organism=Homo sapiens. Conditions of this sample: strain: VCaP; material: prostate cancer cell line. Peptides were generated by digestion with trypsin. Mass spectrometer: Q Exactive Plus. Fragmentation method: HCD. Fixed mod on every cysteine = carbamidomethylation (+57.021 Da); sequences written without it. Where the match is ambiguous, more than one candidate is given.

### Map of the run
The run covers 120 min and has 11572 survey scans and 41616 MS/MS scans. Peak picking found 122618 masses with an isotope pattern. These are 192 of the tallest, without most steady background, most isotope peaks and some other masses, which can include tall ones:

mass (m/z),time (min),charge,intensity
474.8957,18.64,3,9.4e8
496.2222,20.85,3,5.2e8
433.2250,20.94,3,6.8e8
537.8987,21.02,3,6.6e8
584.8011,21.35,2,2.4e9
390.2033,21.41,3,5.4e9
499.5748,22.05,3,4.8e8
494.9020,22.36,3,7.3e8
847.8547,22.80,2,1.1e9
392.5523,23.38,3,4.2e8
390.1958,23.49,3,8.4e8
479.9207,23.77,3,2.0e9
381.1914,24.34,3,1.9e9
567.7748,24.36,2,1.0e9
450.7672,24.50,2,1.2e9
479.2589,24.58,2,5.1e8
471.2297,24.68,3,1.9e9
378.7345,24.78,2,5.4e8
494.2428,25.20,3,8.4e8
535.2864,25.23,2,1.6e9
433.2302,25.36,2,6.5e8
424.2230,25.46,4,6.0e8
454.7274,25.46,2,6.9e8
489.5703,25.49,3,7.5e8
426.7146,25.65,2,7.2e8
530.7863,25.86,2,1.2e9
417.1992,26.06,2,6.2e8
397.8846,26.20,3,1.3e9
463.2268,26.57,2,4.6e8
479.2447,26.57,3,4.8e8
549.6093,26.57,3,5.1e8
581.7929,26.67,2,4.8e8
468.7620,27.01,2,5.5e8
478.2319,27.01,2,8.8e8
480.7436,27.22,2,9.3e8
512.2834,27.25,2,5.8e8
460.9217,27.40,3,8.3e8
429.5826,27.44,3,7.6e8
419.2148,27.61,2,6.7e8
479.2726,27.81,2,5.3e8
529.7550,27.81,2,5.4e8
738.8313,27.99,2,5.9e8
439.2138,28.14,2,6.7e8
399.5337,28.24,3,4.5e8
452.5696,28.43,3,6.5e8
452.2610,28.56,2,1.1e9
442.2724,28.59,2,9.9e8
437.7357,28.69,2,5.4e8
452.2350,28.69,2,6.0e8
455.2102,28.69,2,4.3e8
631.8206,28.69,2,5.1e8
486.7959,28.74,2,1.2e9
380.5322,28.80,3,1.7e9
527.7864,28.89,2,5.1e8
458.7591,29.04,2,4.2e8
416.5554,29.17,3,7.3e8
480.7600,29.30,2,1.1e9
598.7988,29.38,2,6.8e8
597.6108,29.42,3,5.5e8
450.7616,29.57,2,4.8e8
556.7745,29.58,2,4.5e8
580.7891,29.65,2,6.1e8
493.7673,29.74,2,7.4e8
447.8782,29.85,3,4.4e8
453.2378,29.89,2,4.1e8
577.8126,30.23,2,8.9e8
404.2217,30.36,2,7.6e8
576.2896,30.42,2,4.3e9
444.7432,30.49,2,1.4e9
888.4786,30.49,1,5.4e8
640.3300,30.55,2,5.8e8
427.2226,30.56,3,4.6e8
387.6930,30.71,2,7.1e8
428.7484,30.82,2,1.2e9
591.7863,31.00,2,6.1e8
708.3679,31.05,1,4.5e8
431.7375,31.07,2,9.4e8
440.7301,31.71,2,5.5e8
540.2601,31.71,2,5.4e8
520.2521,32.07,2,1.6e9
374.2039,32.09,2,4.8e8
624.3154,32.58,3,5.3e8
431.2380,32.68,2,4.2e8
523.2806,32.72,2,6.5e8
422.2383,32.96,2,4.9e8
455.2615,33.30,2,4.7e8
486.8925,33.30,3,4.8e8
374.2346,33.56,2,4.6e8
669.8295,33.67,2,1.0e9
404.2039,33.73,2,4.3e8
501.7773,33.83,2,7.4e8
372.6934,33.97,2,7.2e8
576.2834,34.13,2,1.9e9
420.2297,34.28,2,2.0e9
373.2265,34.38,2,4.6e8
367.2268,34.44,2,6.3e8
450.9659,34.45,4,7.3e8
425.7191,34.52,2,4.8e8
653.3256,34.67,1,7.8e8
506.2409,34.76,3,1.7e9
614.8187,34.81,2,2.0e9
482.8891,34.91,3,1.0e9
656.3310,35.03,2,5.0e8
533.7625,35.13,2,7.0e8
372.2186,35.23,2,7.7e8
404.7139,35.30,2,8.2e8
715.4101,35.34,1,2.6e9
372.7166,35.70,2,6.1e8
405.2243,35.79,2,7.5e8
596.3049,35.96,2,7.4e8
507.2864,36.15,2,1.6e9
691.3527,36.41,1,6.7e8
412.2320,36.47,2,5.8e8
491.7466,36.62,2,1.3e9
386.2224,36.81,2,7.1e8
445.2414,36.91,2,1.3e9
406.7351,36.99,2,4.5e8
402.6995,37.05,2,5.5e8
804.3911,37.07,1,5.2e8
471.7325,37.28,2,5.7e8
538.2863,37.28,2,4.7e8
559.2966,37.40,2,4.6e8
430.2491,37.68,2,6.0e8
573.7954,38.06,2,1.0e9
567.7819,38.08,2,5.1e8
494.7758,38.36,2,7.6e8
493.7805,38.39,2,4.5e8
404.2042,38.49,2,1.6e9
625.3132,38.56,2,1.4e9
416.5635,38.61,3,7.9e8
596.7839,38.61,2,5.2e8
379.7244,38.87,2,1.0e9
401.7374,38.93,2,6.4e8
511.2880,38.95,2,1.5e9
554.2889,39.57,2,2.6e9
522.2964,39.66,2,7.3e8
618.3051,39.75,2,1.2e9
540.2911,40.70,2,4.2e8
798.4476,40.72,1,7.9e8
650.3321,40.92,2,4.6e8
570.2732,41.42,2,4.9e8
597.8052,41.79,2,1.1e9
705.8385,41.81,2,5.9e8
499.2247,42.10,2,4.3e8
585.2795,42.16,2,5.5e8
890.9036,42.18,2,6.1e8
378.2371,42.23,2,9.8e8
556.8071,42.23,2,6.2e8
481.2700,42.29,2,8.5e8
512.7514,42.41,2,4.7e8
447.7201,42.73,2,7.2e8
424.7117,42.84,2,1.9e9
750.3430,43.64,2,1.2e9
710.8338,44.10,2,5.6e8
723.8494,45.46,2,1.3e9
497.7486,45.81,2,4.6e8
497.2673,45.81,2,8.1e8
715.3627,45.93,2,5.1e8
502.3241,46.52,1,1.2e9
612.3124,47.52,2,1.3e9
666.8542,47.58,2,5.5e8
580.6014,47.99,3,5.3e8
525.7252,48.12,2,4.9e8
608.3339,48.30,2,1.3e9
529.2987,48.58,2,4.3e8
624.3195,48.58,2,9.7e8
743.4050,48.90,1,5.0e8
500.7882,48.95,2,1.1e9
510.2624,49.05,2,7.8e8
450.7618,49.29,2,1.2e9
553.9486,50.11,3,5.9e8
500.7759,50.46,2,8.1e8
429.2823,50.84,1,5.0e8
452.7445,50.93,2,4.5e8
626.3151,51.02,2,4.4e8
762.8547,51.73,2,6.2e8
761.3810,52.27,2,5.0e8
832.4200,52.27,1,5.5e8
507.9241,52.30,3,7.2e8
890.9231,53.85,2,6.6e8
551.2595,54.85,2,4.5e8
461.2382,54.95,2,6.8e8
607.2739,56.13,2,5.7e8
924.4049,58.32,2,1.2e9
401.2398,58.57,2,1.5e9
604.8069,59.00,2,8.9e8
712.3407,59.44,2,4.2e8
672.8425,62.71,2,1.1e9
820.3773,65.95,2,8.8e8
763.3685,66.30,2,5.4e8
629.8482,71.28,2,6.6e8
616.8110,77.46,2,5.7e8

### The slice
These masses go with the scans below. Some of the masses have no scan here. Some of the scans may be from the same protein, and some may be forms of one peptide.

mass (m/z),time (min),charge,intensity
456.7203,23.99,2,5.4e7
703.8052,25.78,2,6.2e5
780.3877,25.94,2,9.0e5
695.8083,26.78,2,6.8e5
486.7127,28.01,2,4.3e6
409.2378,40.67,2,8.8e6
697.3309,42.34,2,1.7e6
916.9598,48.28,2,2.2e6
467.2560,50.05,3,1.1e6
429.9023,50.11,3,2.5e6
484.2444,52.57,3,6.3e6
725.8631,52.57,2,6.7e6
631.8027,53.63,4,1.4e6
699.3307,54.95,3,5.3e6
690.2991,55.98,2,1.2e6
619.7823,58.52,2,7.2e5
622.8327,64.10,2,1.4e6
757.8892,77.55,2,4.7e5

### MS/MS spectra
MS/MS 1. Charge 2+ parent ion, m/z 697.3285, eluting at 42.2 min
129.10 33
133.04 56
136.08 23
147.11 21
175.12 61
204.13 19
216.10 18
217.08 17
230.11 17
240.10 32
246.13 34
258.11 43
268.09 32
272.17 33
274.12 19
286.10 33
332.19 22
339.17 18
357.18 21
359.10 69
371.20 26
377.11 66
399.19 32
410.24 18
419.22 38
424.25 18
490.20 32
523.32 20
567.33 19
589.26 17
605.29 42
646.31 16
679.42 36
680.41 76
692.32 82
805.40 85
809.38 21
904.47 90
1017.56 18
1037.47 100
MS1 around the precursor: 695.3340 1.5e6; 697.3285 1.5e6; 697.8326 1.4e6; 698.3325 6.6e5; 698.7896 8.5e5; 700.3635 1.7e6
What each peak is:
y1 +R: 175.12
y2 +P: 272.17
y6: 646.31
y7 +Y: 809.38
y9 +PM: 1037.47
b2 +QE: 258.11
b3 +V: 357.18
b2-18: 240.10
b3-18: 339.17
a2: 230.11
imm. Y: 136.08
Top hit: QEVPMYTGSEPR
ID confidence: fairly confident
Alternative assignments: QEVPMYTGPESR, doubtful
Probable co-eluting peptide: DTCIVISGESGAGK, 2+, precursor 697.34. Ions: y1 147.11, y2 204.13, b2 217.08, y4 332.19, b3 377.11, y5 419.22, b4 490.20, b5 589.26, y7 605.29, y8 692.32, y9 805.40, y10 904.47, y11 1017.56

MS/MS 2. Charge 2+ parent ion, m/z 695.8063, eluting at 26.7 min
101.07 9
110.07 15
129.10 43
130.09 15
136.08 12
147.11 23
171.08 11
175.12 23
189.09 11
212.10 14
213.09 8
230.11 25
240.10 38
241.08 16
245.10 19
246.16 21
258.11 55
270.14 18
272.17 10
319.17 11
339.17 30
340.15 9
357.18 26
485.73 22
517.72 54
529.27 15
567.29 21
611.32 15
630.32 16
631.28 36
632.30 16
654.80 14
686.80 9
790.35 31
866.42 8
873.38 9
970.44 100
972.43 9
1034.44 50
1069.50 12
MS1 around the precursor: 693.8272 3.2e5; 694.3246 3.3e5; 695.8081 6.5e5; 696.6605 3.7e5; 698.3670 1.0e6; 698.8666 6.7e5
What each peak is:
y1 +R: 175.12
y2 +A: 246.16
y5 +GPE: 529.27
y6 +T: 630.32
y7 +C: 790.35
y9 +PM[+15.9949]: 1034.44
y9^2+: 517.72
b2 +QE: 258.11
b3 +V: 357.18
y8-64: 873.38
y9-64: 970.44
y9-64^2+: 485.73
b2-18: 240.10
b2-17: 241.08
b3-18: 339.17
b3-17: 340.15
a1: 101.07
a2: 230.11
prec-18^2+: 686.80
int. PM[+15.9949]: 245.10
Top hit: QEVPM[+15.9949]CTGPEAR
ID confidence: confident

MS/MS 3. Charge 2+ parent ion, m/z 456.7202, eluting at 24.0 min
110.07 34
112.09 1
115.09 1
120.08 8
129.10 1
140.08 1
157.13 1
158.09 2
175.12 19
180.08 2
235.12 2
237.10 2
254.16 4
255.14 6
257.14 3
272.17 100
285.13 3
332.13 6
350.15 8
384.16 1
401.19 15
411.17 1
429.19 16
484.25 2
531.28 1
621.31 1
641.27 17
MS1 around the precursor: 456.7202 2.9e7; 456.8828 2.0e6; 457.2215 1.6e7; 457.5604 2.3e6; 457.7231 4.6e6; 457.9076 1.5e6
What each peak is:
y1 +R: 175.12
y2 +P: 272.17
y4 +PD: 484.25
y5 +H: 621.31
b4: 429.19
b6 +PD: 641.27
y1-17: 158.09
y2-18: 254.16
y2-17: 255.14
b4-18: 411.17
a4: 401.19
int. HP: 235.12
int. FH-28: 257.14
int. FH: 285.13
int. HPD: 350.15
imm. H: 110.07
imm. R-17: 112.09
imm. F: 120.08
Top hit: SGFHPDPR
ID confidence: confident

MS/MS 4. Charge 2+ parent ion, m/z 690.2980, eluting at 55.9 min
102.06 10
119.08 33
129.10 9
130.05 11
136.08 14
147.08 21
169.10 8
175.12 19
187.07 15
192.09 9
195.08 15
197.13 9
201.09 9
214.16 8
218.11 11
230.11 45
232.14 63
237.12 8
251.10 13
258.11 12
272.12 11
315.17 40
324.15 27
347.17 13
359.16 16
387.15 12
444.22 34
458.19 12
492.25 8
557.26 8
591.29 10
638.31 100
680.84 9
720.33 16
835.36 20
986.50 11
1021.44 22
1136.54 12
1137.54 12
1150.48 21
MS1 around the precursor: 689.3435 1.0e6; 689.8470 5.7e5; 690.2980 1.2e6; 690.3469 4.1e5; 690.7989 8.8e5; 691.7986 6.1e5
What each peak is:
y1 +R: 175.12
y2 +G: 232.14
y3 +N[+0.9840]: 347.17
y4 +P: 444.22
y5 +F: 591.29
y6 +E: 720.33
y7 +D: 835.36
y8 +W: 1021.44
y9 +E: 1150.48
b2 +TQ: 230.11
b3 +E: 359.16
imm. E: 102.06
Top hit: TQEWDEFPN[+0.9840]GR
ID confidence: confident

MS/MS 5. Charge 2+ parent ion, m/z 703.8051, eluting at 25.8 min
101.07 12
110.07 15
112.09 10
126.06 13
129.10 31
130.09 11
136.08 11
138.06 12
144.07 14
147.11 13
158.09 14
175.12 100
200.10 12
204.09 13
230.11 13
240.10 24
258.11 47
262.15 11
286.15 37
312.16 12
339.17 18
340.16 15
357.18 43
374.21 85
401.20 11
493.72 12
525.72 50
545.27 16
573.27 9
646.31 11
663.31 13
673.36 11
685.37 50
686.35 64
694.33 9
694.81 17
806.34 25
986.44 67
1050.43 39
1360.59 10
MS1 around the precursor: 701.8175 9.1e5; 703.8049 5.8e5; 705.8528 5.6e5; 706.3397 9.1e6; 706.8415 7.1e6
What each peak is:
y1 +R: 175.12
y2 +S: 262.15
y5 +GPE: 545.27
y6 +T: 646.31
y7 +C: 806.34
y9 +PM[+15.9949]: 1050.43
y9^2+: 525.72
b2 +QE: 258.11
y1-17: 158.09
y9-64: 986.44
y9-64^2+: 493.72
b2-18: 240.10
b3-18: 339.17
a1: 101.07
a2: 230.11
imm. R-17: 112.09
Top hit: QEVPM[+15.9949]CTGPESR
ID confidence: confident

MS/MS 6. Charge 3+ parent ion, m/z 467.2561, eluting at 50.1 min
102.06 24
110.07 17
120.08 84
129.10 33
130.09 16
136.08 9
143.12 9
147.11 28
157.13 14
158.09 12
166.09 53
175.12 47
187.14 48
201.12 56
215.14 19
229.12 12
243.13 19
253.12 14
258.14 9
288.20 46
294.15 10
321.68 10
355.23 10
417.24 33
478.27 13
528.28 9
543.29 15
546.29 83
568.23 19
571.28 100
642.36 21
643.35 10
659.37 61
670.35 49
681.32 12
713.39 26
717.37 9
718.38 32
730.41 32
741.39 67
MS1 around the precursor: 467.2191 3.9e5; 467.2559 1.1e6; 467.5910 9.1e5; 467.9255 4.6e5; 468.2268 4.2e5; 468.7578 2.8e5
What each peak is:
y1 +R: 175.12
y2 +L: 288.20
y3 +E: 417.24
y4 +E: 546.29
y5 +L: 659.37
y6 +A: 730.41
b5: 571.28
b6 +V: 670.35
b7 +A: 741.39
y1-17: 158.09
y4-18: 528.28
b2-17^2+: 120.08
a5: 543.29
a6: 642.36
a7: 713.39
int. EV-28: 201.12
int. LE-28: 215.14
int. EV: 229.12
int. LE: 243.13
imm. E: 102.06
Top hit: VREGEVALEELR
ID confidence: confident

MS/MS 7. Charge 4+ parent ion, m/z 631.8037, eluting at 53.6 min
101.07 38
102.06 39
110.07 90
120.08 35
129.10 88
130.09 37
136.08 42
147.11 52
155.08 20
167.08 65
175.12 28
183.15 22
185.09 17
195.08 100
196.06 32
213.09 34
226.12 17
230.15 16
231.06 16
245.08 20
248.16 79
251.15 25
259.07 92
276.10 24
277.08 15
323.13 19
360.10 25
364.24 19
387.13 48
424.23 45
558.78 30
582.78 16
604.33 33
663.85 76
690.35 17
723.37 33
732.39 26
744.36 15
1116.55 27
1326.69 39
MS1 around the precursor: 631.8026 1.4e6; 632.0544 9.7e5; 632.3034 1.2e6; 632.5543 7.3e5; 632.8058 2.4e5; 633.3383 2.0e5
What each peak is:
y1 +K: 147.11
y2 +T: 248.16
y5 +NIE: 604.33
y7^2+ +DK: 424.23
y10 +GPD: 1116.55
y10^2+: 558.78
y12 +PL: 1326.69
y12^2+: 663.85
b2 +EM[+15.9949]: 277.08
y1-18: 129.10
y1-17: 130.09
y2-18: 230.15
y13-18^2+: 723.37
b2-64: 213.09
b2-18: 259.07
b3-18: 387.13
a1: 102.06
int. GP: 155.08
int. DD: 231.06
int. DE: 245.08
int. LH: 251.15
int. M[+15.9949]Q: 276.10
int. DDE: 360.10
int. LLH: 364.24
imm. Q: 101.07
imm. H: 110.07
Top hit: EM[+15.9949]QADDELLHPLGPDDKNIETK
ID confidence: fairly confident

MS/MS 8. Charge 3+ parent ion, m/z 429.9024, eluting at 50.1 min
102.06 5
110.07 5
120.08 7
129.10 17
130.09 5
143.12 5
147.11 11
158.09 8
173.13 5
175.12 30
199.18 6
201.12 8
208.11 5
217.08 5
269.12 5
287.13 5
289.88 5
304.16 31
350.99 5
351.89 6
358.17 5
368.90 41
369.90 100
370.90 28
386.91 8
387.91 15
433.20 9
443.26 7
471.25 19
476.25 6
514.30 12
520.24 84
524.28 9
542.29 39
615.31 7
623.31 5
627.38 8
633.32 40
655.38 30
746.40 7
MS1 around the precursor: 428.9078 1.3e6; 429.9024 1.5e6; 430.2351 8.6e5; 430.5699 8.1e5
What each peak is:
y1 +R: 175.12
y2 +E: 304.16
y3 +E: 433.20
y4 +S: 520.24
y5 +L: 633.32
y6 +L: 746.40
b4: 358.17
b5 +I: 471.25
b6 +A: 542.29
b7 +L: 655.38
y1-17: 158.09
y2-17: 287.13
y5-18: 615.31
b6-18: 524.28
a5: 443.26
a6: 514.30
a7: 627.38
int. LS-28: 173.13
int. LS: 201.12
int. SE: 217.08
imm. E: 102.06
Top hit: KGDGIALLSEER
ID confidence: confident

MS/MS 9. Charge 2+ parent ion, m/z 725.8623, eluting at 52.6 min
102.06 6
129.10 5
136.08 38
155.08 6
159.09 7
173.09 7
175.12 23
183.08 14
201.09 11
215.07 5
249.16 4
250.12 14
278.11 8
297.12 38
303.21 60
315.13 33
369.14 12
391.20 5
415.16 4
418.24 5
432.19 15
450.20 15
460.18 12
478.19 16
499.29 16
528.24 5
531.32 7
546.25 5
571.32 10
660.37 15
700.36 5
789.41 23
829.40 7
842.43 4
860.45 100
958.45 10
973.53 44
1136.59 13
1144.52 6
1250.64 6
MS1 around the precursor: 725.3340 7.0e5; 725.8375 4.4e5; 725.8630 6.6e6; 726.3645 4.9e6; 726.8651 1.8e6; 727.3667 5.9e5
What each peak is:
y1 +R: 175.12
y2 +K: 303.21
y3 +D: 418.24
y4 +L: 531.32
y5 +E: 660.37
y6 +E: 789.41
y7 +A: 860.45
y8 +I: 973.53
y9 +Y: 1136.59
y10 +N: 1250.64
b2 +EA: 201.09
b3 +N: 315.13
b4 +Y: 478.19
y7-18: 842.43
b2-18: 183.08
b3-18: 297.12
b4-18: 460.18
a1: 102.06
a2: 173.09
a4: 450.20
int. NY-28: 250.12
int. NY: 278.11
int. NYI: 391.20
imm. Y: 136.08
Top hit: EANYIAEELDKR
ID confidence: confident

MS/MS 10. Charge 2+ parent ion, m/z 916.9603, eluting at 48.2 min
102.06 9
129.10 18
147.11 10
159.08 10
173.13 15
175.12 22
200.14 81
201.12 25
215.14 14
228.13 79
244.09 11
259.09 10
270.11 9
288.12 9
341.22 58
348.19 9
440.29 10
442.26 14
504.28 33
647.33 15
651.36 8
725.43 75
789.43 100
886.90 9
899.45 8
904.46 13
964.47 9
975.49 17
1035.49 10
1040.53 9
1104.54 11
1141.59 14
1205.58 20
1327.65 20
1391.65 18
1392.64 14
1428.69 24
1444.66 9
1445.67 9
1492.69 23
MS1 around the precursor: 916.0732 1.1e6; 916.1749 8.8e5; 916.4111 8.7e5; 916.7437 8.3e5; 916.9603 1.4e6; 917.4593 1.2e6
What each peak is:
y1 +R: 175.12
y6: 789.43
y7 +D: 904.46
y8 +A: 975.49
y9 +E: 1104.54
y10 +T: 1205.58
y12 +GE: 1391.65
y13 +T: 1492.69
b2 +NL: 228.13
b3 +L: 341.22
b4 +T: 442.26
y6-64: 725.43
y9-64: 1040.53
y10-64: 1141.59
y12-64: 1327.65
y13-64: 1428.69
a2: 200.14
int. TG: 159.08
int. LT: 215.14
int. TGE-18: 270.11
int. TGE: 288.12
imm. E: 102.06
Top hit: NLLTGETEADPEM[+15.9949]IKR
ID confidence: confident

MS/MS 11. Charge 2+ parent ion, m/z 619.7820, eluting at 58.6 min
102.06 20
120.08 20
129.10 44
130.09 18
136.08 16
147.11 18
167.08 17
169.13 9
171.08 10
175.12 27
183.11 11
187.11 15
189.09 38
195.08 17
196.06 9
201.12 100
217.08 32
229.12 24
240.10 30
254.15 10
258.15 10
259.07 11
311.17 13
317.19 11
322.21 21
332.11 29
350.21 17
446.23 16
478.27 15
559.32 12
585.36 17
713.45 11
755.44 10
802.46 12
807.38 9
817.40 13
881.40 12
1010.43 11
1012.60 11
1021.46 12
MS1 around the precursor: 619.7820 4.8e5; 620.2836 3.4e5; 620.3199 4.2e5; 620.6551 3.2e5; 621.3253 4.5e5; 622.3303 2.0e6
What each peak is:
y1 +K: 147.11
y8: 881.40
y9 +E: 1010.43
b2 +DI: 229.12
y1-18: 129.10
y1-17: 130.09
y8-64: 817.40
a2: 201.12
imm. E: 102.06
Top hit: DIESLM[+15.9949]SEGNK
ID confidence: fairly confident

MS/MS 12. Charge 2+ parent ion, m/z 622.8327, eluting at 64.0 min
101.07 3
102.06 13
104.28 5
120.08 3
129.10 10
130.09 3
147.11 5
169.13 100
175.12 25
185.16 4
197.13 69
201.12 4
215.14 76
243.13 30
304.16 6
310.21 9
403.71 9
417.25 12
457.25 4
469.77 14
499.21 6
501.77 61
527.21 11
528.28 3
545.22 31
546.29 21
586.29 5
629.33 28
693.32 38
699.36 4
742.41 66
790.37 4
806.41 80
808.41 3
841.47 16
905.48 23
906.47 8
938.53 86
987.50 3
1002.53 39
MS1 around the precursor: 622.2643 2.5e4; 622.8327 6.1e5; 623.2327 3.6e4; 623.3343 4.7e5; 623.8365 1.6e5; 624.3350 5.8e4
What each peak is:
y1 +R: 175.12
y2 +E: 304.16
y3 +L: 417.25
y4 +E: 546.29
y5 +M[+15.9949]: 693.32
y6 +I: 806.41
y6^2+: 403.71
y7 +V: 905.48
y8 +P: 1002.53
y8^2+: 501.77
b2 +LE: 243.13
y4-18: 528.28
y5-64: 629.33
y6-64: 742.41
y7-64: 841.47
y8-64: 938.53
y8-64^2+: 469.77
a2: 215.14
int. PV-28: 169.13
int. PV: 197.13
int. PVI: 310.21
int. PVIM[+15.9949]: 457.25
int. PVIM[+15.9949]E: 586.29
imm. E: 102.06
Top hit: LEPVIM[+15.9949]ELER
ID confidence: confident

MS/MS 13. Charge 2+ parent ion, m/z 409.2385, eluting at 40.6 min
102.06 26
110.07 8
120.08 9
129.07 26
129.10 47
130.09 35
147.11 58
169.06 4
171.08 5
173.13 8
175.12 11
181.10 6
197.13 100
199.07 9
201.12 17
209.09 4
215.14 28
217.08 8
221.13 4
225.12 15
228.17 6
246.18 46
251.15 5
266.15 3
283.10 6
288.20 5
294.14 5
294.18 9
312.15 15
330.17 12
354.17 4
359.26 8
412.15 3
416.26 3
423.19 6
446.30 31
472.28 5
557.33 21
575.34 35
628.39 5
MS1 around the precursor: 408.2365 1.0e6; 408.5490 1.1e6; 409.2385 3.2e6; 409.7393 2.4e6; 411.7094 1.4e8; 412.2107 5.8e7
What each peak is:
y1 +K: 147.11
y2 +V: 246.18
y3 +I: 359.26
y4 +S: 446.30
y5 +E: 575.34
y1-18: 129.10
y1-17: 130.09
y2-18: 228.17
y5-18: 557.33
b2-18: 225.12
b3-18: 354.17
a1: 102.06
a2: 215.14
int. SI-28: 173.13
int. ES-18: 199.07
int. SI: 201.12
int. ES: 217.08
int. IES-18: 312.15
int. IES: 330.17
Top hit: EIESIVK
ID confidence: confident

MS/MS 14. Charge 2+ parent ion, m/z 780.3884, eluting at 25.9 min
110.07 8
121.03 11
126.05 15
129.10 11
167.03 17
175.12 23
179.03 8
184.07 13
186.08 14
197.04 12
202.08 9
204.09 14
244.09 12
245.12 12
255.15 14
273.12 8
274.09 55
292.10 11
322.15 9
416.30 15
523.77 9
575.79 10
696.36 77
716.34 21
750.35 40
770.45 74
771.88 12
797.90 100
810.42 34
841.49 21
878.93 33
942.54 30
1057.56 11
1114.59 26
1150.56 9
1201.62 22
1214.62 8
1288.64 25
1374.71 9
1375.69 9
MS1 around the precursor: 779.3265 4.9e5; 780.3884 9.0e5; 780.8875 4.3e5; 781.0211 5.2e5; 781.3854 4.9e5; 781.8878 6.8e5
What each peak is:
y1 +R: 175.12
y9: 810.42
y12 +PQD: 1150.56
y12^2+: 575.79
y15 +GPA: 1375.69
b7: 750.35
y2-17: 255.15
b3-17: 322.15
prec-17^2+: 771.88
Top hit: [+27.9949]-RGPAPQDQAGPGGAPR
ID confidence: doubtful

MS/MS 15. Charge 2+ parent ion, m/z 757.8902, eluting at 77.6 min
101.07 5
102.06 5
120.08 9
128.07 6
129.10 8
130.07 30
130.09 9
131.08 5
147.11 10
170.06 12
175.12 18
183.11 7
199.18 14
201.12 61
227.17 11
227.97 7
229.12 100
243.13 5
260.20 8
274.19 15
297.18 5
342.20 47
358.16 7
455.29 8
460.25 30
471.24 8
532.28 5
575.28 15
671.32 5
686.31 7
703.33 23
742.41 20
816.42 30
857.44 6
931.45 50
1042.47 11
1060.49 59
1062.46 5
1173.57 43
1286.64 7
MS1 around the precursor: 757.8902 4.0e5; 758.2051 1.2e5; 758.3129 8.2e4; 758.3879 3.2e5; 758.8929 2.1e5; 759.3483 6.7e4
What each peak is:
y1 +R: 175.12
y2 +V: 274.19
y4 +GE: 460.25
y5 +D: 575.28
y6 +Q: 703.33
y7 +L: 816.42
y8 +D: 931.45
y9 +E: 1060.49
y10 +L: 1173.57
b2 +DL: 229.12
b3 +L: 342.20
b4 +L: 455.29
y6-17: 686.31
y9-18: 1042.47
a2: 201.12
int. LL-28: 199.18
int. LL: 227.17
int. LE: 243.13
int. LED: 358.16
int. LLED: 471.24
imm. Q: 101.07
imm. E: 102.06
Top hit: DLLLEDLQDGEVR
ID confidence: confident

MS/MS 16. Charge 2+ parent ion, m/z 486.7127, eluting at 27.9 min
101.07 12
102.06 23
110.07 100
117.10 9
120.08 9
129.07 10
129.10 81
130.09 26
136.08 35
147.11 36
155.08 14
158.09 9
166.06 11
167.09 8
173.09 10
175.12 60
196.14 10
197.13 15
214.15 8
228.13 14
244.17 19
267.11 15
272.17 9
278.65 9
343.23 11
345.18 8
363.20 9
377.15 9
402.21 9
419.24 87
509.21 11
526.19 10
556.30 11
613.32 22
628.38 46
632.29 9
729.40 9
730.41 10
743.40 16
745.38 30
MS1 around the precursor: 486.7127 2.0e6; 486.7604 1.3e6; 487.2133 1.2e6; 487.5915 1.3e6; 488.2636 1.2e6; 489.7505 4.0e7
What each peak is:
y1 +R: 175.12
y3 +PF: 419.24
y4 +H: 556.30
y4^2+: 278.65
y5 +G: 613.32
y1-17: 158.09
y3-17: 402.21
imm. E: 102.06
imm. H: 110.07
imm. F: 120.08
Top hit: [+27.9949]-SDEGHPFR
ID confidence: fairly confident

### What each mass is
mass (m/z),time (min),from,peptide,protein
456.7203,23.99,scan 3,SGFHPDPR,CLPTM1
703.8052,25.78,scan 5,QEVPM[+15.9949]CTGPESR,FAM120B
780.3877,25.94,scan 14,[+27.9949]-RGPAPQDQAGPGGAPR (only a guess),"CLPTM1, if the peptide is right"
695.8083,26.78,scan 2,QEVPM[+15.9949]CTGPEAR,FAM120B
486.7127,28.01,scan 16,[+27.9949]-SDEGHPFR,RTN4
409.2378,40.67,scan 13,EIESIVK,RTN4 (or a close relative)
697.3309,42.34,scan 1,QEVPMYTGSEPR,FAM120B
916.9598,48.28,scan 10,NLLTGETEADPEM[+15.9949]IKR,CLPTM1
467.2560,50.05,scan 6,VREGEVALEELR,TUFT1
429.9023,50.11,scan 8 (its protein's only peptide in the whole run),KGDGIALLSEER,SH3BP4 (rests on one peptide)
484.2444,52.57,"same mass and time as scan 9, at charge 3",EANYIAEELDKR,KIF13B
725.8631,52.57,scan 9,EANYIAEELDKR,KIF13B
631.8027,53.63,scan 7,EM[+15.9949]QADDELLHPLGPDDKNIETK,RIOK2
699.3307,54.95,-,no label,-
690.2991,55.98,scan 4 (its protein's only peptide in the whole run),TQEWDEFPN[+0.9840]GR,MTHFR (rests on one peptide)
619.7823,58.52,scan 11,DIESLM[+15.9949]SEGNK,KIF13B (or a close relative)
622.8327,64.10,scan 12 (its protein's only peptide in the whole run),LEPVIM[+15.9949]ELER,PFKFB2 (or a close relative) (rests on one peptide)
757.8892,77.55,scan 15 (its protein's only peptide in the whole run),DLLLEDLQDGEVR,ARHGEF3 (rests on one peptide)

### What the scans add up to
- Scans 1, 2 and 5: 3 peptides of Constitutive coactivator of peroxisome proliferator-activated receptor gamma (FAM120B, Q96EK7). These scans cover residues 351-362, 411-422 and 447-458 of its 910 residues.
- Scans 3 and 10: 2 peptides of Putative lipid scramblase CLPTM1 (CLPTM1, O96005). These scans cover residues 173-180 and 210-225 of its 669 residues. Scan 14 may belong here too.
- Scans 9 and 11: 2 peptides of Kinesin-like protein KIF13B (KIF13B, Q9NQT8). These scans cover residues 196-206 and 699-710 of its 1826 residues. 1 of the peptides could also come from a close relative.
- Scans 13 and 16: 2 peptides of Reticulon-4 (RTN4, Q9NQC3). These scans cover residues 963-969 and 1067-1074 of its 1192 residues. 1 of the peptides could also come from a close relative.